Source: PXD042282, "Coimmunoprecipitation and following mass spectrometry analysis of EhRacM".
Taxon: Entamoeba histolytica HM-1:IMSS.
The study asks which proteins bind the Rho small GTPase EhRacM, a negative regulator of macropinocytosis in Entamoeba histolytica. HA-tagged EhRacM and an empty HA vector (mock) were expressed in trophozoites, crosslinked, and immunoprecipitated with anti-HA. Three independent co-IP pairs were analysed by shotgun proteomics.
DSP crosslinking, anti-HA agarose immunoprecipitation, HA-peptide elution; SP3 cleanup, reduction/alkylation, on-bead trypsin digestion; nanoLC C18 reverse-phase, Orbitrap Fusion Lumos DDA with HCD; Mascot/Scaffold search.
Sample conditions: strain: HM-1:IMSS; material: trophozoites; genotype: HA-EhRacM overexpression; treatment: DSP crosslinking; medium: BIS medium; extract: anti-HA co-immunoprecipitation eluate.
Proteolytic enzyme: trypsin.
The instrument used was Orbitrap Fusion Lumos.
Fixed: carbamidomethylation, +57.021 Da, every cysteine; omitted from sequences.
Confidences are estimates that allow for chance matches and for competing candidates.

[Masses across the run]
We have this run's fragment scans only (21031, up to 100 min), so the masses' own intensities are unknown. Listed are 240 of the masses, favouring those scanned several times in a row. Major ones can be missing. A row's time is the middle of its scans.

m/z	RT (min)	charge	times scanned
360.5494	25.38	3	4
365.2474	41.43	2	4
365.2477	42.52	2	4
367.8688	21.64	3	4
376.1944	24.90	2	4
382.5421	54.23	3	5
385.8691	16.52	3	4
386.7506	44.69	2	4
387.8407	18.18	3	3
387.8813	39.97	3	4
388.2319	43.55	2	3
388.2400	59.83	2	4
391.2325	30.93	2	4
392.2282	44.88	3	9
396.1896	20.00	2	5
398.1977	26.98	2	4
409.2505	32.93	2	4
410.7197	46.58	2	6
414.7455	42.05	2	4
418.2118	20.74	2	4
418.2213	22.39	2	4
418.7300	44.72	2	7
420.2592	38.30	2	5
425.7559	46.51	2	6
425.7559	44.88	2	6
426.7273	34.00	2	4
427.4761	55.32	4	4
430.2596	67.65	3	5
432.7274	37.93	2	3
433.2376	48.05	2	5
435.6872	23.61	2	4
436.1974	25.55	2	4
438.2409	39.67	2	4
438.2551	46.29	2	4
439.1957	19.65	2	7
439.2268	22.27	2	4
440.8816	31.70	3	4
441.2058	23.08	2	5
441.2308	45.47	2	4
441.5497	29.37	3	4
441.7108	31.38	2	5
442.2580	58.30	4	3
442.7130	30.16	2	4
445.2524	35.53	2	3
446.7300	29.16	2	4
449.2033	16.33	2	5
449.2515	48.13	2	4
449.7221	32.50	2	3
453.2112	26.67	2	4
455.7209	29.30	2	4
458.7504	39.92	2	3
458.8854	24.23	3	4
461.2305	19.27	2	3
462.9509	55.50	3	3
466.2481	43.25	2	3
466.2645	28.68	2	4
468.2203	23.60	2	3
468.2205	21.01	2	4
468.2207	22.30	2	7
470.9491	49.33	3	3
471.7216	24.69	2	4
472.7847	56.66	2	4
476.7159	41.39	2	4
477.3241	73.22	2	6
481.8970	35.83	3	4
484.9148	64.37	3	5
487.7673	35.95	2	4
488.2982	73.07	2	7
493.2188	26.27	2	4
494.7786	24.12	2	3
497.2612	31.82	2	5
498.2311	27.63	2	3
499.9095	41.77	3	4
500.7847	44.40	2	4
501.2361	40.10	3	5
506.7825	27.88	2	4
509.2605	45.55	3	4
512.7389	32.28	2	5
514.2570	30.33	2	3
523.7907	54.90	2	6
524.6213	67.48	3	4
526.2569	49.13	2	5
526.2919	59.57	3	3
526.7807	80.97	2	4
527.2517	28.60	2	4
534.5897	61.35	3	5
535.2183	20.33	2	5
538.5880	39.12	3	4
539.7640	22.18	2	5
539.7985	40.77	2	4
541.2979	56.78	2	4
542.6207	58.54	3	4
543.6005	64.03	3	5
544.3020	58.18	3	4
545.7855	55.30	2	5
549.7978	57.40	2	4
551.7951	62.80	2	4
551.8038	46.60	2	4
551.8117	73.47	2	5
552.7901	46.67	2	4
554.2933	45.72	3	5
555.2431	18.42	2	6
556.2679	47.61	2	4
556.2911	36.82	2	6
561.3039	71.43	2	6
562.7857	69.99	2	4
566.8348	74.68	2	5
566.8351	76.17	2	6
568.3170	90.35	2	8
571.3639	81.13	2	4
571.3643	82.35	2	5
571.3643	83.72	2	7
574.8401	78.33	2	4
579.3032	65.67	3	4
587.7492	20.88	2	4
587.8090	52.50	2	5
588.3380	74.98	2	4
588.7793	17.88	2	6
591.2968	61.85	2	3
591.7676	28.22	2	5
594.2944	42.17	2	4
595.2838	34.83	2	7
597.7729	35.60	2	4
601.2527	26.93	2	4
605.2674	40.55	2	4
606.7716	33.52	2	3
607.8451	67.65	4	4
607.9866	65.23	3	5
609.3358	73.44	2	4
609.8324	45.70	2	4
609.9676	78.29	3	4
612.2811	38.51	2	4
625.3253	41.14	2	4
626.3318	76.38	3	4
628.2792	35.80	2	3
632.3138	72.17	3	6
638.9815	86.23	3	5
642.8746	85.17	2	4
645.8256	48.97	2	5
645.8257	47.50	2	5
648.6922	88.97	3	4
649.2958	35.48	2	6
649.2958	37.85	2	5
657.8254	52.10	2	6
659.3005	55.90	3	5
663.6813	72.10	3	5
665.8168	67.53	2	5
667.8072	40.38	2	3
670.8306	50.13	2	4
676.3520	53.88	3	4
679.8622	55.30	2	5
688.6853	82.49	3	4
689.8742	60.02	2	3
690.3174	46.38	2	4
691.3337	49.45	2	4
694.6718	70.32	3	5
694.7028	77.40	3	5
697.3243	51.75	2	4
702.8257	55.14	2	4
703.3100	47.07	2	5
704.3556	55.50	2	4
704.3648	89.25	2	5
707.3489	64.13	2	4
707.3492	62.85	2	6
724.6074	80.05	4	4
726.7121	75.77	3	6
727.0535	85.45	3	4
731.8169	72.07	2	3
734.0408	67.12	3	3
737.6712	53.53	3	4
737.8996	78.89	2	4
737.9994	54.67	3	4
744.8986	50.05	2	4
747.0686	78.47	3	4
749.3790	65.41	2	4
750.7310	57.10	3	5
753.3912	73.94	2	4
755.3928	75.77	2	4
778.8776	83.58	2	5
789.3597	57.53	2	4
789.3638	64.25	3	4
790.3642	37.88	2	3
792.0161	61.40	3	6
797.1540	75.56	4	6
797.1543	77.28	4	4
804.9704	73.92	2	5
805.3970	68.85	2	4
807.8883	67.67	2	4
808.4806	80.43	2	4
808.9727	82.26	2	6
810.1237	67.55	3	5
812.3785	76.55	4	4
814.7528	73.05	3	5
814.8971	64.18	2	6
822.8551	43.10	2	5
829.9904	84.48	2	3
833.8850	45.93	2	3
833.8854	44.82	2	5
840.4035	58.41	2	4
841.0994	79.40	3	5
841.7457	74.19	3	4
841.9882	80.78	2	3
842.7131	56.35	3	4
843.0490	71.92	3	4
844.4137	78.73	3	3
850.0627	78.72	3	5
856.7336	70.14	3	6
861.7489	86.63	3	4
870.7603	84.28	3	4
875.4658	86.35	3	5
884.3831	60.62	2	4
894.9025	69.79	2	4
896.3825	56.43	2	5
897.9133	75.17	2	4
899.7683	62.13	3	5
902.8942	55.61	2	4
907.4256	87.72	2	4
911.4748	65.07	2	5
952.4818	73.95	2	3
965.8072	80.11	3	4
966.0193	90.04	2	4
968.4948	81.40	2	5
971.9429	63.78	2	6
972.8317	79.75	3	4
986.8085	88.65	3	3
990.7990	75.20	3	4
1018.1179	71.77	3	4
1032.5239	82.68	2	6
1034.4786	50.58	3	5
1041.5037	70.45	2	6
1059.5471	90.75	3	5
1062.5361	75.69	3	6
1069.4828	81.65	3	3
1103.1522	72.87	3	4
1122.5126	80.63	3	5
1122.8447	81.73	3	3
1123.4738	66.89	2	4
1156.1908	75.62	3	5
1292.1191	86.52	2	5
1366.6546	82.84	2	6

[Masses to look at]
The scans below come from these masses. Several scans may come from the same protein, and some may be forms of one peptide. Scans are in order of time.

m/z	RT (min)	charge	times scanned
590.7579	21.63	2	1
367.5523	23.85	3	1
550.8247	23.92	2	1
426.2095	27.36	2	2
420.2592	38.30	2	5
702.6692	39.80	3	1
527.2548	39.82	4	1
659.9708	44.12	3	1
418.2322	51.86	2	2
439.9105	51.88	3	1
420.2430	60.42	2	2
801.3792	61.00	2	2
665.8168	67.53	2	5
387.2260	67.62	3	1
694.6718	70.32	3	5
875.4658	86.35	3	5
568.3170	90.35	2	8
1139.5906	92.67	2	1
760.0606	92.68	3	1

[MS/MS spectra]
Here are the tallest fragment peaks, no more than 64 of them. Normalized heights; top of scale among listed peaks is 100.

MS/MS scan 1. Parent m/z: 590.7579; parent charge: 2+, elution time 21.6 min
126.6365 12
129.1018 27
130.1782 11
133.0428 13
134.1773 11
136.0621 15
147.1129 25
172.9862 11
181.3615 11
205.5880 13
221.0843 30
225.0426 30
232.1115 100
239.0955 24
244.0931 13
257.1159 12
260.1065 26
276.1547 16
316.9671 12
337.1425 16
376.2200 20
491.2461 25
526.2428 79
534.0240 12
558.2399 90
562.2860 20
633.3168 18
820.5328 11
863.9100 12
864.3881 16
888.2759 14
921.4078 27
Interpretation: RDM[Oxidation]EDLEEK (30%)
Protein: DOCKER domain-containing protein (EHI_184500, C4M6S5), if the peptide is right
Peak annotations: 129.1018 y1-H2O | 147.1129 y1 | 276.1547 y2 | 633.3168 y5

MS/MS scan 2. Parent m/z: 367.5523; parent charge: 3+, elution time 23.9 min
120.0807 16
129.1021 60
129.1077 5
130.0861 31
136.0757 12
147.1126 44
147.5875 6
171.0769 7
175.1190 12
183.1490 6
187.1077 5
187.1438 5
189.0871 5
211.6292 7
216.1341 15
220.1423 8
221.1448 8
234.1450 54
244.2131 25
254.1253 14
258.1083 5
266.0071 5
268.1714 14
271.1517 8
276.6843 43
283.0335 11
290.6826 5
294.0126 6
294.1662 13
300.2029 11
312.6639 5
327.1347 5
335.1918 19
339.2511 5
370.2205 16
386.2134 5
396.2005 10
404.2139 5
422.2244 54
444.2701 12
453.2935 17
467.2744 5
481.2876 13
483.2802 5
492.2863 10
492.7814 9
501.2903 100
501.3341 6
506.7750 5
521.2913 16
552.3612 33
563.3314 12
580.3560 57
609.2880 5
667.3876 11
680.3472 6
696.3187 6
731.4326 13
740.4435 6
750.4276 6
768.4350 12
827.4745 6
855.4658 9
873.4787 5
Interpretation: VNRPIVSTSK (99%)
Protein: 60S ribosomal protein L18, putative (EHI_079190, C4LXC8)
Peak annotations: 129.1021 y1-H2O | 130.0861 y1-NH3 | 147.1126 y1 | 171.0769 internal ST-H2O | 187.1077 internal VS | 189.0871 internal ST | 216.1341 y2-H2O | 234.1450 y2 | 271.1517 internal NR | 290.6826 b5 2+ | 335.1918 y3 | 370.2205 b3 | 404.2139 y4-H2O | 422.2244 y4 | 444.2701 y8 2+ | 467.2744 b4 | 481.2876 internal NRPI | 492.2863 y9-H2O 2+ | 492.7814 y9-NH3 2+ | 501.2903 y9 2+ | 521.2913 y5 | 552.3612 a5 | 563.3314 b5-NH3 | 580.3560 b5 | 731.4326 y7

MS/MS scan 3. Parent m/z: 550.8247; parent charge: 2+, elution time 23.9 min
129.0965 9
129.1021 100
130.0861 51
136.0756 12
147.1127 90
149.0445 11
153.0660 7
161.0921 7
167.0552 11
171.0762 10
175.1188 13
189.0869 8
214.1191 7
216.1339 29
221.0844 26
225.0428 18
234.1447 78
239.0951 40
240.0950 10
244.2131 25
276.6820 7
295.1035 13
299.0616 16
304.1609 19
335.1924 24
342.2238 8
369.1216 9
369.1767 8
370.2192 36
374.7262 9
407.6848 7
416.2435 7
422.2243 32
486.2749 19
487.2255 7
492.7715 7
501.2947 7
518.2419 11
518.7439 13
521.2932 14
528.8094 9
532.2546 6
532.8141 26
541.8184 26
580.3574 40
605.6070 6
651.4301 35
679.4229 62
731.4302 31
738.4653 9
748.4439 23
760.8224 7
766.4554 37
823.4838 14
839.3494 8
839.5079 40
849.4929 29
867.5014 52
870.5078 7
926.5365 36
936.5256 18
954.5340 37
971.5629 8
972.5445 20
The same neutral mass as scan 2, at another charge and at about the same time. Shared peaks include scan 2's b5, y1, y2, y3, y4, y5, y7 and y9 2+.
Interpretation: VNRPIVSTSK (99%)
Protein: 60S ribosomal protein L18, putative (EHI_079190, C4LXC8)
Peak annotations: 129.1021 y1-H2O | 130.0861 y1-NH3 | 147.1127 y1 | 161.0921 internal ST-CO | 171.0762 internal ST-H2O | 189.0869 internal ST | 214.1191 b2 | 216.1339 y2-H2O | 234.1447 y2 | 335.1924 y3 | 342.2238 a3 | 370.2192 b3 | 374.7262 b7-H2O 2+ | 422.2243 y4 | 492.7715 y9-NH3 2+ | 501.2947 y9 2+ | 521.2932 y5 | 541.8184 precursor-H2O 2+ | 580.3574 b5 | 651.4301 a6 | 679.4229 b6 | 731.4302 y7 | 738.4653 a7 | 748.4439 b7-H2O | 766.4554 b7 | 839.5079 a8 | 849.4929 b8-H2O | 867.5014 b8 | 870.5078 y8-NH3 | 926.5365 a9 | 936.5256 b9-H2O | 954.5340 b9

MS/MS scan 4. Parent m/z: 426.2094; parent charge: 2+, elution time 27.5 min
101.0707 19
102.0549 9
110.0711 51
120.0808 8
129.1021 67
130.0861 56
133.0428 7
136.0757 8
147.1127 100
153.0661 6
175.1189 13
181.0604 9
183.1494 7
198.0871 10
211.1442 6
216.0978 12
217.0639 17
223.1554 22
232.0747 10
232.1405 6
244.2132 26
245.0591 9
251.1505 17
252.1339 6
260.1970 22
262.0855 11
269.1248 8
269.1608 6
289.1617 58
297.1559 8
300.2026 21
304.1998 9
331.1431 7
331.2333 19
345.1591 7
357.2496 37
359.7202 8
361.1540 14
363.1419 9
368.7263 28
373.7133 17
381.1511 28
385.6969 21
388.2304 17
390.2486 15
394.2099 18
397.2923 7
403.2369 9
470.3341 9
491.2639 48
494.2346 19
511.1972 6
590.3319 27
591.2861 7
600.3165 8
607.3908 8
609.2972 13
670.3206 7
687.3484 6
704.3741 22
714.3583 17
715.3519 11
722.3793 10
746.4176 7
Interpretation: M[Oxidation]NVCALK (99%)
Protein: 60S ribosomal protein L18, putative (EHI_079190, C4LXC8)
Peak annotations: 129.1021 y1-H2O | 130.0861 y1-NH3 | 133.0428 imm(C(cam)) | 147.1127 y1 | 198.0871 b2-CH4SO | 245.0591 b2-NH3 | 260.1970 y2 | 262.0855 b2 | 297.1559 b3-CH4SO | 331.1431 internal VCA | 331.2333 y3 | 345.1591 internal CAL | 361.1540 b3 | 394.2099 precursor-CH4SO 2+ | 491.2639 y4 | 590.3319 y5 | 687.3484 y6-NH3 | 704.3741 y6

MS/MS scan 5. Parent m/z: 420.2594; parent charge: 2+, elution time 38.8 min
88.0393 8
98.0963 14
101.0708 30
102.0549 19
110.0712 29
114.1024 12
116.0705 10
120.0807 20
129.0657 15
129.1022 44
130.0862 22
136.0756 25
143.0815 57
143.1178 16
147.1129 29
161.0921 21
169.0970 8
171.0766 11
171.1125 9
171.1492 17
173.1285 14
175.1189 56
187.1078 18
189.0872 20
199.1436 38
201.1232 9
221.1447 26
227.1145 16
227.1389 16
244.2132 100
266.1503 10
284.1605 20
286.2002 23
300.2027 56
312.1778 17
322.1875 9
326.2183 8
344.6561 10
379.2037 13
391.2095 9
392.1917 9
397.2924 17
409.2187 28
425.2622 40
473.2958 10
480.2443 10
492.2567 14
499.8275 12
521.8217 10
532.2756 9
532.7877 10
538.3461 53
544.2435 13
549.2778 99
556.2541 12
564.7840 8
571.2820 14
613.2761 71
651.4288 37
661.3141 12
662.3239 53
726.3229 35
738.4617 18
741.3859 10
Interpretation: TSLLLHR (99%)
Protein: EF-hand calcium-binding domain containing protein (EHI_060740, C4MBE2)
Peak annotations: 110.0712 imm(H) | 161.0921 a2 | 171.0766 b2-H2O | 175.1189 y1 | 189.0872 b2 | 284.1605 b3-H2O | 312.1778 y2 | 326.2183 y5 2+ | 425.2622 y3 | 538.3461 y4 | 651.4288 y5 | 738.4617 y6

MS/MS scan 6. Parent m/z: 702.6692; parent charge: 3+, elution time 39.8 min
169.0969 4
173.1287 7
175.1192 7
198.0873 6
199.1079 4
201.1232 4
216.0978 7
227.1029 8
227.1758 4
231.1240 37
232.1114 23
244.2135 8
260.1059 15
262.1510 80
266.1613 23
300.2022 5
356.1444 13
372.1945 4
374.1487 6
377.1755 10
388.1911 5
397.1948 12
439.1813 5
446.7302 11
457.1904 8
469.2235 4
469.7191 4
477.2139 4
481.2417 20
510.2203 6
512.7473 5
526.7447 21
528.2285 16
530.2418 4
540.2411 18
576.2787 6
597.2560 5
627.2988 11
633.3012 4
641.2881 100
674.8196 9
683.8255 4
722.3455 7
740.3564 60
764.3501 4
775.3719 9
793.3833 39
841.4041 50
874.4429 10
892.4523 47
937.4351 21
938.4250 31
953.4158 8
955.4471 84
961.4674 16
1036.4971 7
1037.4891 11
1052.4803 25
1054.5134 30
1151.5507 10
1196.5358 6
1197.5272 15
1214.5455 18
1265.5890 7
Interpretation: KHPEETAVCVNTVTYDSR (98%)
Protein: 60S ribosomal protein L18, putative (EHI_079190, C4LXC8)
Peak annotations: 173.1287 internal TV-CO | 175.1192 y1 | 198.0873 internal NT-H2O | 199.1079 internal PE-CO | 201.1232 internal TV | 216.0978 internal NT | 227.1029 internal PE | 232.1114 internal VC-CO | 260.1059 internal VC | 262.1510 y2 | 266.1613 b2 | 356.1444 internal PEE | 374.1487 internal CVN | 377.1755 y3 | 388.1911 b7-H2O 2+ | 397.1948 b7 2+ | 446.7302 b8 2+ | 457.1904 internal PEET | 469.2235 y8-H2O 2+ | 469.7191 y8-NH3 2+ | 526.7447 b9 2+ | 528.2285 internal PEETA | 540.2411 y4 | 576.2787 b10 2+ | 627.2988 internal PEETAV | 633.3012 b11 2+ | 641.2881 y5 | 674.8196 b12-H2O 2+ | 683.8255 b12 2+ | 722.3455 b6 | 740.3564 y6 | 775.3719 b7-H2O | 793.3833 b7 | 841.4041 y7 | 874.4429 b8-H2O | 892.4523 b8 | 937.4351 y8-H2O | 938.4250 y8-NH3 | 955.4471 y8 | 1036.4971 y9-H2O | 1037.4891 y9-NH3 | 1052.4803 b9 | 1054.5134 y9 | 1151.5507 b10 | 1196.5358 y10-H2O | 1197.5272 y10-NH3 | 1214.5455 y10 | 1265.5890 b11

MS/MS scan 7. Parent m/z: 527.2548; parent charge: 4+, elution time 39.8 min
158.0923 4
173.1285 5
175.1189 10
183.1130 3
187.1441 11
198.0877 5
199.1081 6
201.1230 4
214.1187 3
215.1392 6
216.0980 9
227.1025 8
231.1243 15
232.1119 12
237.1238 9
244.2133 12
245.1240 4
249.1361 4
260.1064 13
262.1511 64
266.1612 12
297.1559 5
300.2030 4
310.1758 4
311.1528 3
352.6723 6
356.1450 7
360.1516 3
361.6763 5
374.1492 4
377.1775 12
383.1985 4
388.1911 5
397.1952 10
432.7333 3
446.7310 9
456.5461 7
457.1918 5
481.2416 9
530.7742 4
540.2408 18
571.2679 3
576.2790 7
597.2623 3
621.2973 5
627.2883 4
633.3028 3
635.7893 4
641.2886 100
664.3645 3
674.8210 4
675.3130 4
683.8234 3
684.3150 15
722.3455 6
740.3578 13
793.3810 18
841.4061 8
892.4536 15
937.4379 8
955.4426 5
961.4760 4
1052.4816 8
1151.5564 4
The same neutral mass as scan 6, at another charge and at about the same time. Recurring here: that scan's y1, y2, y3, y4, y5, y6, y7 and y8.
Interpretation: KHPEETAVCVNTVTYDSR (99%)
Protein: 60S ribosomal protein L18, putative (EHI_079190, C4LXC8)
Peak annotations: 158.0923 y1-NH3 | 173.1285 internal TV-CO | 175.1189 y1 | 183.1130 internal TV-H2O | 198.0877 internal NT-H2O | 199.1081 internal PE-CO | 201.1230 internal TV | 214.1187 internal VN | 216.0980 internal NT | 227.1025 internal PE | 232.1119 internal VC-CO | 245.1240 y2-NH3 | 249.1361 b2-NH3 | 260.1064 internal VC | 262.1511 y2 | 266.1612 b2 | 311.1528 b5 2+ | 352.6723 b6-H2O 2+ | 356.1450 internal PEE | 360.1516 y3-NH3 | 361.6763 b6 2+ | 374.1492 internal CVN | 377.1775 y3 | 388.1911 b7-H2O 2+ | 397.1952 b7 2+ | 446.7310 b8 2+ | 457.1918 internal PEET | 540.2408 y4 | 576.2790 b10 2+ | 621.2973 b5 | 633.3028 b11 2+ | 641.2886 y5 | 674.8210 b12-H2O 2+ | 675.3130 b12-NH3 2+ | 683.8234 b12 2+ | 684.3150 y12-NH3 2+ | 722.3455 b6 | 740.3578 y6 | 793.3810 b7 | 841.4061 y7 | 892.4536 b8 | 937.4379 y8-H2O | 955.4426 y8 | 1052.4816 b9 | 1151.5564 b10

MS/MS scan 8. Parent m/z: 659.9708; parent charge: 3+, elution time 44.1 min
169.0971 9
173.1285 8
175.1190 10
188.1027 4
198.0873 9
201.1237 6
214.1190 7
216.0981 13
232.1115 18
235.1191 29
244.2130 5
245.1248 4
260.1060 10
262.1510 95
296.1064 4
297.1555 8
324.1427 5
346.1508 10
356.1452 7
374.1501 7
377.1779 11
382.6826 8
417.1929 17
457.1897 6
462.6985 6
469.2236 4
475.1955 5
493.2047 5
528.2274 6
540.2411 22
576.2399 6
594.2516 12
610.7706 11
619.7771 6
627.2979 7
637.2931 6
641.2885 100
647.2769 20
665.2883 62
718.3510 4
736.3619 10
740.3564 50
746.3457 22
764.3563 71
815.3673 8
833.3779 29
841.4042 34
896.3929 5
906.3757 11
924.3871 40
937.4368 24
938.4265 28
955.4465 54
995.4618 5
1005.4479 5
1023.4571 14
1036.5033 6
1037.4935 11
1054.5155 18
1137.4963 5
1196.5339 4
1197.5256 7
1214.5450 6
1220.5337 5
Relative to scan 6, the neutral mass is about 128.10 Da lighter. Recurring here: scan 6's y3, y4, y5, y6, y7, y8, y9 and y10. Moved by the same mass, divided by the ion's charge: scan 6's b6 to 594.2516 (b5 here), b7 to 665.2883 (b6 here), b8 to 764.3563 (b7 here), b8 2+ to 382.6826 (b7 2+ here), b9 to 924.3871 (b8 here).
Interpretation: HPEETAVCVNTVTYDSR (99%)
Protein: 60S ribosomal protein L18, putative (EHI_079190, C4LXC8)
Peak annotations: 173.1285 internal TV-CO | 175.1190 y1 | 188.1027 internal NT-CO | 198.0873 internal NT-H2O | 201.1237 internal TV | 214.1190 internal VN | 216.0981 internal NT | 232.1115 internal VC-CO | 235.1191 b2 | 245.1248 y2-NH3 | 260.1060 internal VC | 262.1510 y2 | 324.1427 b6-H2O 2+ | 346.1508 b3-H2O | 356.1452 internal PEE | 374.1501 internal CVN | 377.1779 y3 | 382.6826 b7 2+ | 457.1897 internal PEET | 462.6985 b8 2+ | 469.2236 y8-H2O 2+ | 475.1955 b4-H2O | 493.2047 b4 | 528.2274 internal PEETA | 540.2411 y4 | 576.2399 b5-H2O | 594.2516 b5 | 610.7706 b11-H2O 2+ | 619.7771 b11 2+ | 627.2979 internal PEETAV | 637.2931 a6 | 641.2885 y5 | 647.2769 b6-H2O | 665.2883 b6 | 736.3619 a7 | 740.3564 y6 | 746.3457 b7-H2O | 764.3563 b7 | 841.4042 y7 | 896.3929 a8 | 906.3757 b8-H2O | 924.3871 b8 | 937.4368 y8-H2O | 938.4265 y8-NH3 | 955.4465 y8 | 995.4618 a9 | 1005.4479 b9-H2O | 1023.4571 b9 | 1036.5033 y9-H2O | 1037.4935 y9-NH3 | 1054.5155 y9 | 1137.4963 b10 | 1196.5339 y10-H2O | 1197.5256 y10-NH3 | 1214.5450 y10 | 1220.5337 b11-H2O

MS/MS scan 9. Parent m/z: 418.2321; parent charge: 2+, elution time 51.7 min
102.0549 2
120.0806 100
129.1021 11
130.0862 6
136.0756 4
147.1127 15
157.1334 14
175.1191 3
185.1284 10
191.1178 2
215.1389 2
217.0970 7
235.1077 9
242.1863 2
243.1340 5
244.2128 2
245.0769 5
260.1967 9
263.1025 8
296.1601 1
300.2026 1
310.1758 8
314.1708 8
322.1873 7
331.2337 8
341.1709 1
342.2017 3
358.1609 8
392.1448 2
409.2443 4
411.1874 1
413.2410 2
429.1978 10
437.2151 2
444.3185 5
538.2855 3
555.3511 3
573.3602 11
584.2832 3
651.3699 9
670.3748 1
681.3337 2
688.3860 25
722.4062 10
Interpretation: FDELALK (99%)
Protein: 60S ribosomal protein L18, putative (EHI_079190, C4LXC8)
Peak annotations: 102.0549 imm(E) | 120.0806 imm(F) | 129.1021 y1-H2O | 130.0862 y1-NH3 | 147.1127 y1 | 157.1334 internal LA-CO | 185.1284 internal LA | 215.1389 internal EL-CO | 235.1077 a2 | 242.1863 y2-H2O | 243.1340 internal EL | 245.0769 internal DE | 260.1967 y2 | 263.1025 b2 | 296.1601 internal ELA-H2O | 314.1708 internal ELA | 331.2337 y3 | 358.1609 internal DEL | 392.1448 b3 | 429.1978 internal DELA | 444.3185 y4 | 555.3511 y5-H2O | 573.3602 y5 | 670.3748 y6-H2O | 688.3860 y6

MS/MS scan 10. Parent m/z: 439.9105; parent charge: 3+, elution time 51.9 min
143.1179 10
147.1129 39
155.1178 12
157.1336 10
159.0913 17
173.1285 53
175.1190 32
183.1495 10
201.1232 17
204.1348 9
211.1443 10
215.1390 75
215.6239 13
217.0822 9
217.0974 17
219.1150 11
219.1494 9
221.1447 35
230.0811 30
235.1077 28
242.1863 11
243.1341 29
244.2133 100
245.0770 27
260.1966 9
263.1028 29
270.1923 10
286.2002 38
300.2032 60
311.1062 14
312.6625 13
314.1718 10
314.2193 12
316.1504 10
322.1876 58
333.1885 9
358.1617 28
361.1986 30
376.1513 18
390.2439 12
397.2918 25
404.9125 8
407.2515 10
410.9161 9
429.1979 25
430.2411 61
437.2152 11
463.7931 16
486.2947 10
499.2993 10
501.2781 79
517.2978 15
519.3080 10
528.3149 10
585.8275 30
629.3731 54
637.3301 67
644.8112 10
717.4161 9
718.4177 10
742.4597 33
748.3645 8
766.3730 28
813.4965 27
Compared with scan 9, this peptide measures about 482.26 Da heavier. Shared peaks include that scan's b2. Shifted by that mass: that scan's y1 to 629.3731 (y6 here), y2 to 742.4597 (y7 here), y3 to 813.4965 (y8 here).
Interpretation: FDELALKAPTGR (99%)
Protein: 60S ribosomal protein L18, putative (EHI_079190, C4LXC8)
Peak annotations: 175.1190 y1 | 215.6239 y4 2+ | 235.1077 a2 | 263.1028 b2 | 314.1718 internal ELA | 333.1885 y3 | 358.1617 internal DEL | 407.2515 y8 2+ | 429.1979 internal DELA | 430.2411 y4 | 463.7931 y9 2+ | 501.2781 y5 | 519.3080 y10-H2O 2+ | 528.3149 y10 2+ | 585.8275 y11 2+ | 629.3731 y6 | 742.4597 y7 | 813.4965 y8

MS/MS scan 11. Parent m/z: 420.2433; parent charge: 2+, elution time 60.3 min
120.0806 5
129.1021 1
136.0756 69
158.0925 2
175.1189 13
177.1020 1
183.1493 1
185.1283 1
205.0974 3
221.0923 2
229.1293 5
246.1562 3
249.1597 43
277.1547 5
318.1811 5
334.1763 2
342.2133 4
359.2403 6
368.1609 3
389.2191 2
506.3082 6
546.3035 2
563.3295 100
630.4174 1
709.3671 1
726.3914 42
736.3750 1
Interpretation: LYGFLAR (99%)
Protein: 60S ribosomal protein L18, putative (EHI_079190, C4LXC8)
Peak annotations: 120.0806 imm(F) | 136.0756 imm(Y) | 158.0925 y1-NH3 | 175.1189 y1 | 177.1020 internal GF-CO | 185.1283 internal LA | 205.0974 internal GF | 221.0923 internal YG | 229.1293 y2-NH3 | 246.1562 y2 | 249.1597 a2 | 277.1547 b2 | 318.1811 internal GFL | 334.1763 b3 | 342.2133 y3-NH3 | 359.2403 y3 | 368.1609 internal YGF | 389.2191 internal GFLA | 506.3082 y4 | 546.3035 y5-NH3 | 563.3295 y5 | 709.3671 y6-NH3 | 726.3914 y6

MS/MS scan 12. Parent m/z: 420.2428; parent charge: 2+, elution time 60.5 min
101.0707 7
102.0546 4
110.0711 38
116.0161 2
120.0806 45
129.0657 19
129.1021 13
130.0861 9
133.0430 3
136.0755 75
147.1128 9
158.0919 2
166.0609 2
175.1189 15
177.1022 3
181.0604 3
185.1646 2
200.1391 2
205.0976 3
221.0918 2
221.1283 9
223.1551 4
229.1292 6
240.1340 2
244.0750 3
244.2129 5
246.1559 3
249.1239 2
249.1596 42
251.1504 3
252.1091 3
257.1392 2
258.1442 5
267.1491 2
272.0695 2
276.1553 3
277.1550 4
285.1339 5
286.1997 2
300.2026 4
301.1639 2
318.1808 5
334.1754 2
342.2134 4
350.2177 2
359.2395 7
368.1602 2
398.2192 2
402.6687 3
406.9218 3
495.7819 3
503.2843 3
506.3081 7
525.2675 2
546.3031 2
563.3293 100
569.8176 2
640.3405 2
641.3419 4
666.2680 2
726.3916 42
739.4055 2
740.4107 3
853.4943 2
Same precursor as scan 11 and at about the same time. Recurring here: scan 11's b2, b3, y1, y2, y3, y4, y5 and y6.
Interpretation: LYGFLAR (99%)
Protein: 60S ribosomal protein L18, putative (EHI_079190, C4LXC8)
Peak annotations: 120.0806 imm(F) | 136.0755 imm(Y) | 158.0919 y1-NH3 | 175.1189 y1 | 177.1022 internal GF-CO | 205.0976 internal GF | 221.0918 internal YG | 229.1292 y2-NH3 | 246.1559 y2 | 249.1596 a2 | 277.1550 b2 | 318.1808 internal GFL | 334.1754 b3 | 342.2134 y3-NH3 | 359.2395 y3 | 368.1602 internal YGF | 506.3081 y4 | 546.3031 y5-NH3 | 563.3293 y5 | 726.3916 y6

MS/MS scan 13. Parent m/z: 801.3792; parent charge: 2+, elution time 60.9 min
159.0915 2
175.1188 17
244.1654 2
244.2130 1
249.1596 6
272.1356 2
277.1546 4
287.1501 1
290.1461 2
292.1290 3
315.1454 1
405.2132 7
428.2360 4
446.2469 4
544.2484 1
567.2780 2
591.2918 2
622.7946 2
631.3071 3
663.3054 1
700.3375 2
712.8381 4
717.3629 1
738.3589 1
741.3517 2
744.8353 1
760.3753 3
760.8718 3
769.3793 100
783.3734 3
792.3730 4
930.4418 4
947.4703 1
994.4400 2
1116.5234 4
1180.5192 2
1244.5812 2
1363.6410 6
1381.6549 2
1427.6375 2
Interpretation: IYQWFM[Oxidation]GVDRDR (99%)
Protein: EF-hand calcium-binding domain containing protein (EHI_060740, C4MBE2)
Peak annotations: 159.0915 imm(W) | 175.1188 y1 | 249.1596 a2 | 272.1356 y2-H2O | 277.1546 b2 | 290.1461 y2 | 405.2132 b3 | 428.2360 y3-H2O | 446.2469 y3 | 544.2484 y4-NH3 | 591.2918 b4 | 631.3071 y10-CH4SO 2+ | 663.3054 y10 2+ | 700.3375 y6-NH3 | 712.8381 y11-CH4SO 2+ | 717.3629 y6 | 738.3589 b5 | 744.8353 y11 2+ | 769.3793 precursor-CH4SO 2+ | 792.3730 precursor-H2O 2+ | 947.4703 y8-CH4SO | 994.4400 y8-NH3 | 1180.5192 y9-NH3 | 1363.6410 b11-CH4SO | 1427.6375 b11

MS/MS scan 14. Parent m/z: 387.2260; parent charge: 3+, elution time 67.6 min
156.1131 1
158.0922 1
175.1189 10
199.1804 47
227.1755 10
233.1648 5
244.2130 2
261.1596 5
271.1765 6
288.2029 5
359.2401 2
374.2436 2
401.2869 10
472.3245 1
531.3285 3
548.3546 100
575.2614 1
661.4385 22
Interpretation: HTLM[Oxidation]FIILR (70%) / HTLM[Oxidation]IFILR (10%)
The order of two neighbouring residues is in doubt.
Protein: DOCKER domain-containing protein (EHI_184500, C4M6S5), if the peptide is right
Peak annotations under the best match: 158.0922 y1-NH3 | 175.1189 y1 | 271.1765 y2-NH3 | 288.2029 y2 | 374.2436 internal FII | 401.2869 y3 | 661.4385 y5

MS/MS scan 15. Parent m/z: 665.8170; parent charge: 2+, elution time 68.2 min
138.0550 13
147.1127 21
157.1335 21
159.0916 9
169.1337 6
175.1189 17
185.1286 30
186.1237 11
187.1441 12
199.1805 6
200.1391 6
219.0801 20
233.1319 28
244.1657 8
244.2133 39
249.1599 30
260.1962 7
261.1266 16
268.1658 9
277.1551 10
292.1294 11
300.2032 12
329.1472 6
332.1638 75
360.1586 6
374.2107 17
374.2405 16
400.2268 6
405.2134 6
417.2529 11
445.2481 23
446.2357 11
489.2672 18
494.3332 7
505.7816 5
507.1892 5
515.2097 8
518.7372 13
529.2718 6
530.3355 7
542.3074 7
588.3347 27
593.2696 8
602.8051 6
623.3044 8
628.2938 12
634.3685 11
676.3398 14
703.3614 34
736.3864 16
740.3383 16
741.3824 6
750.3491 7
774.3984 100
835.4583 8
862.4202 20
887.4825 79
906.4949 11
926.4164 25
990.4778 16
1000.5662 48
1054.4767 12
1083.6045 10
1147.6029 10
Against scan 13, this peptide measures about 271.12 Da lighter. Shared peaks include scan 13's b2, b3 and y1. Moved by the same mass: that scan's y6 to 446.2357 (y4 here).
Interpretation: IYQWFM[Oxidation]GVDR (90%)
Protein: EF-hand calcium-binding domain containing protein (EHI_060740, C4MBE2)
Peak annotations: 159.0916 imm(W) | 175.1189 y1 | 249.1599 a2 | 277.1551 b2 | 405.2134 b3 | 446.2357 y4 | 518.7372 y8-H2O 2+ | 529.2718 y5-CH4SO | 593.2696 y5 | 676.3398 y6-CH4SO | 740.3383 y6 | 862.4202 y7-CH4SO | 926.4164 y7 | 990.4778 y8-CH4SO | 1054.4767 y8
Another precursor seems to contribute: LAM[Oxidation]LLADVDNIK, 2+, precursor 666.37. Ions: 147.1127 y1 | 185.1286 b2 | 260.1962 y2 | 332.1638 b3 | 374.2405 y3 | 445.2481 b4 | 489.2672 y4 | 588.3347 y5 | 703.3614 y6 | 774.3984 y7 | 887.4825 y8 | 1000.5662 y9 | 1147.6029 y10

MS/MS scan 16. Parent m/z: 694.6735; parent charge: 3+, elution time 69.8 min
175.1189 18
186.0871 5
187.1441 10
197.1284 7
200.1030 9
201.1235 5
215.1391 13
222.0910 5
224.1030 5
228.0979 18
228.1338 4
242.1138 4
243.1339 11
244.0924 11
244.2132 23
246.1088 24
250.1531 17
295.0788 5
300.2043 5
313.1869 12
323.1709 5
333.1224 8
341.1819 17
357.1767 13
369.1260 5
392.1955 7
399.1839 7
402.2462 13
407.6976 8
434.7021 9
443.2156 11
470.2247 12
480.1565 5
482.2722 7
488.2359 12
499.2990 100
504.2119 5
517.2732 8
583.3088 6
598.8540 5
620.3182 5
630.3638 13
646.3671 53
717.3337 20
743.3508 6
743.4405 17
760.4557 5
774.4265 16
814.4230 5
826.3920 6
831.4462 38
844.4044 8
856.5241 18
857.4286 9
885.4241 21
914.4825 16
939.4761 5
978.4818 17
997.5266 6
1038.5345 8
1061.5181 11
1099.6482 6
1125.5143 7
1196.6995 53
Interpretation: SGTLEINELM[Oxidation]M[Oxidation]GQFPGGIR (99%)
Protein: EF-hand calcium-binding domain containing protein (EHI_060740, C4MBE2)
Peak annotations: 175.1189 y1 | 186.0871 internal GQ | 187.1441 internal TL-CO | 197.1284 internal TL-H2O | 215.1391 internal TL | 228.0979 b3-H2O | 228.1338 internal IN | 243.1339 internal LE | 244.0924 internal NE | 246.1088 b3 | 250.1531 y5 2+ | 295.0788 internal M[Oxidation]M[Oxidation] | 333.1224 internal M[Oxidation]GQ | 341.1819 b4-H2O | 357.1767 internal EIN | 402.2462 y4 | 470.2247 b5-H2O | 480.1565 internal M[Oxidation]M[Oxidation]GQ | 482.2722 y5-NH3 | 488.2359 b5 | 499.2990 y5 | 504.2119 internal NELM[Oxidation] | 583.3088 b6-H2O | 646.3671 y6 | 774.4265 y7 | 814.4230 y8-NH3 | 826.3920 b8-H2O | 831.4462 y8 | 844.4044 b8 | 914.4825 y9-CH4SO | 939.4761 b9-H2O | 978.4818 y9 | 1061.5181 y10-CH4SO | 1125.5143 y10

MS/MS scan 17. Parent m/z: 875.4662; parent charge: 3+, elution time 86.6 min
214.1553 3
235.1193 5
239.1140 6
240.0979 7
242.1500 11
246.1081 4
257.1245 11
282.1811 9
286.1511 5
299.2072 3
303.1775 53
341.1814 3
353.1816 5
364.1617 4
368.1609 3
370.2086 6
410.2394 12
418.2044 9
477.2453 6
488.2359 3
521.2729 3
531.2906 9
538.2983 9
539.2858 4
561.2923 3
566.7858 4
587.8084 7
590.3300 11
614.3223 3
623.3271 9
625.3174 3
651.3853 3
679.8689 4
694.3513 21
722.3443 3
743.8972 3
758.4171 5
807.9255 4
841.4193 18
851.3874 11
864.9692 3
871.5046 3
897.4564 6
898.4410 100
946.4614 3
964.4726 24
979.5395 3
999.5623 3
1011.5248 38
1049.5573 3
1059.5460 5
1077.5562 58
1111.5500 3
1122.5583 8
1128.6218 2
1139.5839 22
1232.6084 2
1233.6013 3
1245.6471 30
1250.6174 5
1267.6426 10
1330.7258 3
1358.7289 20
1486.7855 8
Interpretation: SGTLEPHEILPALQQLGFYINQR (99%)
Protein: EF-hand calcium-binding domain containing protein (EHI_060740, C4MBE2)
Peak annotations: 214.1553 internal LQ-CO | 235.1193 internal PH | 242.1500 internal LQ | 246.1081 b3 | 257.1245 internal QQ | 282.1811 internal LPA | 286.1511 y2-NH3 | 303.1775 y2 | 341.1814 b4-H2O | 364.1617 internal EPH | 368.1609 internal GFY | 370.2086 internal LQQ | 410.2394 internal PALQ | 477.2453 internal LEPH | 488.2359 b5 | 538.2983 internal PALQQ | 539.2858 b10 2+ | 561.2923 y9-NH3 2+ | 587.8084 b11 2+ | 590.3300 internal PHEIL | 614.3223 b12-H2O 2+ | 623.3271 b12 2+ | 625.3174 y10-NH3 2+ | 651.3853 internal PALQQL | 679.8689 b13 2+ | 694.3513 a7 | 722.3443 b7 | 743.8972 b14 2+ | 807.9255 b15 2+ | 851.3874 b8 | 897.4564 y7 | 946.4614 b9-H2O | 964.4726 b9 | 1049.5573 a10 | 1059.5460 b10-H2O | 1077.5562 b10 | 1245.6471 b12 | 1358.7289 b13 | 1486.7855 b14

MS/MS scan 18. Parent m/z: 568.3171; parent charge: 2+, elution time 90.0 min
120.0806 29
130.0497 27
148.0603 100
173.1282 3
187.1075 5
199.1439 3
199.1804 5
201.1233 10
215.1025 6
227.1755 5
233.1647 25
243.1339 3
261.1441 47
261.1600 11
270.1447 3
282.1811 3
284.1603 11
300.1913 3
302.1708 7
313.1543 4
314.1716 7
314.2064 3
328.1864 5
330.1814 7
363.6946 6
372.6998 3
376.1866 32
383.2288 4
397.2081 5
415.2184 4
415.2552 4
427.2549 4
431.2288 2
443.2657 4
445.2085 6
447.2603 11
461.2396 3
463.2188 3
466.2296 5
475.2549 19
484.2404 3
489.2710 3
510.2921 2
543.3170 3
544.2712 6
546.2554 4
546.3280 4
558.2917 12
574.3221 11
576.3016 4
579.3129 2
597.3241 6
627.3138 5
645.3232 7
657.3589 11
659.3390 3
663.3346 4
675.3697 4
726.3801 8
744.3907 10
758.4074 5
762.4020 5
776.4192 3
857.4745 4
Interpretation: FLDVVTSLLE (99%)
Protein: EF-hand calcium-binding domain containing protein (EHI_060740, C4MBE2)
Peak annotations: 120.0806 imm(F) | 130.0497 y1-H2O | 148.0603 y1 | 173.1282 internal VT-CO | 187.1075 internal DV-CO | 199.1439 internal VV | 199.1804 internal LL-CO | 201.1233 internal VT | 215.1025 internal DV | 227.1755 internal LL | 233.1647 a2 | 243.1339 y2-H2O | 261.1441 y2 | 261.1600 b2 | 282.1811 internal VVT-H2O | 284.1603 internal TSL-H2O | 300.1913 internal VVT | 302.1708 internal TSL | 314.1716 internal DVV | 314.2064 internal SLL | 328.1864 internal LDV | 376.1866 b3 | 415.2184 internal DVVT | 415.2552 internal TSLL | 427.2549 internal LDVV | 447.2603 a4 | 475.2549 b4 | 546.3280 a5 | 574.3221 b5 | 657.3589 b6-H2O | 675.3697 b6 | 744.3907 b7-H2O | 762.4020 b7 | 857.4745 b8-H2O

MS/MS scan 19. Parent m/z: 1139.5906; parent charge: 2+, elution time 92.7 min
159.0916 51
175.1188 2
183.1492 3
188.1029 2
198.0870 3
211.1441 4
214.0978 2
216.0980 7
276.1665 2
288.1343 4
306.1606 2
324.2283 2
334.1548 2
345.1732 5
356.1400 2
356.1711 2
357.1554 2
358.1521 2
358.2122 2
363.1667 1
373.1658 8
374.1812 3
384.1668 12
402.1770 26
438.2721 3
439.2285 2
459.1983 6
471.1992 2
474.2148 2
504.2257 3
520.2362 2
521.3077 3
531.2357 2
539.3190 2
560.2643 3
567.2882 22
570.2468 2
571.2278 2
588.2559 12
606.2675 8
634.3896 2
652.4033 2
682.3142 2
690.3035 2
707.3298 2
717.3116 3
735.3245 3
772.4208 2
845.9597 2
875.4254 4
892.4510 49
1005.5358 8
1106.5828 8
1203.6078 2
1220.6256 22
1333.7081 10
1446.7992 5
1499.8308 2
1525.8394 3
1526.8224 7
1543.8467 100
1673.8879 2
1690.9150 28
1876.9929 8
Interpretation: NTWWFPLLNTIPLDQYTR (99%)
Protein: EF-hand calcium-binding domain containing protein (EHI_060740, C4MBE2)
Peak annotations: 159.0916 imm(W) | 175.1188 y1 | 183.1492 internal PL-CO | 188.1029 a2 | 198.0870 b2-H2O | 211.1441 internal PL | 216.0980 b2 | 276.1665 y2 | 288.1343 internal TW | 306.1606 internal WF-CO | 324.2283 internal PLL | 334.1548 internal WF | 345.1732 internal WW-CO | 358.2122 internal FPL | 373.1658 internal WW | 374.1812 a3 | 384.1668 b3-H2O | 402.1770 b3 | 438.2721 internal PLLN | 439.2285 y3 | 474.2148 internal TWW | 520.2362 internal WWF | 539.3190 internal PLLNT | 560.2643 a4 | 567.2882 y4 | 570.2468 b4-H2O | 571.2278 b4-NH3 | 588.2559 b4 | 652.4033 internal PLLNTI | 682.3142 y5 | 707.3298 a5 | 717.3116 b5-H2O | 735.3245 b5 | 772.4208 y13 2+ | 845.9597 y14 2+ | 875.4254 y7-NH3 | 892.4510 y7 | 1005.5358 y8 | 1106.5828 y9 | 1203.6078 y10-NH3 | 1220.6256 y10 | 1333.7081 y11 | 1446.7992 y12 | 1525.8394 y13-H2O | 1526.8224 y13-NH3 | 1543.8467 y13 | 1673.8879 y14-NH3 | 1690.9150 y14 | 1876.9929 y15

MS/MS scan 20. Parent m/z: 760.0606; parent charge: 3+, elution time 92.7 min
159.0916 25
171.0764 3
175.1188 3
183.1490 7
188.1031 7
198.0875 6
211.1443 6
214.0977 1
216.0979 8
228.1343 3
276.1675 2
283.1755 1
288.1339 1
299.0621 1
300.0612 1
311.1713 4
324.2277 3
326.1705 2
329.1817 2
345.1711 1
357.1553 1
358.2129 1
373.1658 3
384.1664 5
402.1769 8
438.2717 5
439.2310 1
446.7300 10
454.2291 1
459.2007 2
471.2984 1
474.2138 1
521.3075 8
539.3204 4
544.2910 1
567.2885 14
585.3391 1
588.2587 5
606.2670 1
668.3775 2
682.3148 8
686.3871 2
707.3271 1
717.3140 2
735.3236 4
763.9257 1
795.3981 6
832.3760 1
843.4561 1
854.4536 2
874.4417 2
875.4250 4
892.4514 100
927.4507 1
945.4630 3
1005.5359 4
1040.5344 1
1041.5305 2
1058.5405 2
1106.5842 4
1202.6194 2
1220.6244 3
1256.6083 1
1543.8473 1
Same neutral mass as scan 19, in a different charge state and at about the same time. The peaks in common include scan 19's y3, y4, y5, y7, y8, y9, y10 and y13.
Interpretation: NTWWFPLLNTIPLDQYTR (99%)
Protein: EF-hand calcium-binding domain containing protein (EHI_060740, C4MBE2)
Peak annotations: 159.0916 imm(W) | 175.1188 y1 | 183.1490 internal PL-CO | 188.1031 a2 | 198.0875 b2-H2O | 211.1443 internal PL | 216.0979 b2 | 228.1343 internal LN | 276.1675 y2 | 288.1339 internal TW | 311.1713 internal LNT-H2O | 324.2277 internal PLL | 326.1705 internal PLD | 329.1817 internal LNT | 345.1711 internal WW-CO | 358.2129 internal FPL | 373.1658 internal WW | 384.1664 b3-H2O | 402.1769 b3 | 438.2717 internal PLLN | 439.2310 y3 | 446.7300 y7 2+ | 454.2291 internal PLDQ | 471.2984 internal FPLL | 474.2138 internal TWW | 539.3204 internal PLLNT | 544.2910 internal WFPL | 567.2885 y4 | 588.2587 b4 | 682.3148 y5 | 707.3271 a5 | 717.3140 b5-H2O | 735.3236 b5 | 795.3981 y6 | 832.3760 b6 | 874.4417 y7-H2O | 875.4250 y7-NH3 | 892.4514 y7 | 927.4507 b7-H2O | 945.4630 b7 | 1005.5359 y8 | 1040.5344 b8-H2O | 1058.5405 b8 | 1106.5842 y9 | 1202.6194 y10-H2O | 1220.6244 y10 | 1256.6083 b10-NH3 | 1543.8473 y13

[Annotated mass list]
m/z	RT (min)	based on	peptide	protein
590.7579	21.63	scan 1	RDM[Oxidation]EDLEEK (only a guess)	DOCKER domain-containing protein (C4M6S5), if the peptide is right
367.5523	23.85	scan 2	VNRPIVSTSK	60S ribosomal protein L18, putative (C4LXC8)
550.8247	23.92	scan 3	VNRPIVSTSK	60S ribosomal protein L18, putative (C4LXC8)
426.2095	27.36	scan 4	M[Oxidation]NVCALK	60S ribosomal protein L18, putative (C4LXC8)
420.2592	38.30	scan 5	TSLLLHR	EF-hand calcium-binding domain containing protein (C4MBE2)
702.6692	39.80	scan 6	KHPEETAVCVNTVTYDSR	60S ribosomal protein L18, putative (C4LXC8)
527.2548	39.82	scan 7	KHPEETAVCVNTVTYDSR	60S ribosomal protein L18, putative (C4LXC8)
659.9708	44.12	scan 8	HPEETAVCVNTVTYDSR	60S ribosomal protein L18, putative (C4LXC8)
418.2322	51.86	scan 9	FDELALK	60S ribosomal protein L18, putative (C4LXC8)
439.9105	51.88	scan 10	FDELALKAPTGR	60S ribosomal protein L18, putative (C4LXC8)
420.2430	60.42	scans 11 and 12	LYGFLAR	60S ribosomal protein L18, putative (C4LXC8)
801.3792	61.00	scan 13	IYQWFM[Oxidation]GVDRDR	EF-hand calcium-binding domain containing protein (C4MBE2)
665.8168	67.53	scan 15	IYQWFM[Oxidation]GVDR	EF-hand calcium-binding domain containing protein (C4MBE2)
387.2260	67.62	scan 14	HTLM[Oxidation]FIILR (uncertain)	DOCKER domain-containing protein (C4M6S5), if the peptide is right
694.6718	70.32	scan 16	SGTLEINELM[Oxidation]M[Oxidation]GQFPGGIR	EF-hand calcium-binding domain containing protein (C4MBE2)
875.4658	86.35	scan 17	SGTLEPHEILPALQQLGFYINQR	EF-hand calcium-binding domain containing protein (C4MBE2)
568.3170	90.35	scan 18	FLDVVTSLLE	EF-hand calcium-binding domain containing protein (C4MBE2)
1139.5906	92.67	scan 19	NTWWFPLLNTIPLDQYTR	EF-hand calcium-binding domain containing protein (C4MBE2)
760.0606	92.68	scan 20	NTWWFPLLNTIPLDQYTR	EF-hand calcium-binding domain containing protein (C4MBE2)

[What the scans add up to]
- Scans 2, 3, 4, 6, 7, 8, 9, 10, 11 and 12: 7 peptides of 60S ribosomal protein L18, putative (EHI_079190, C4LXC8). These scans cover residues 31-37, 56-65, 72-89, 95-101 and 120-131 of its 168 residues.
- Scans 5, 13, 15, 16, 17, 18, 19 and 20: 7 peptides of EF-hand calcium-binding domain containing protein (EHI_060740, C4MBE2). These scans cover residues 42-90, 138-167 and 218-227 of its 227 residues.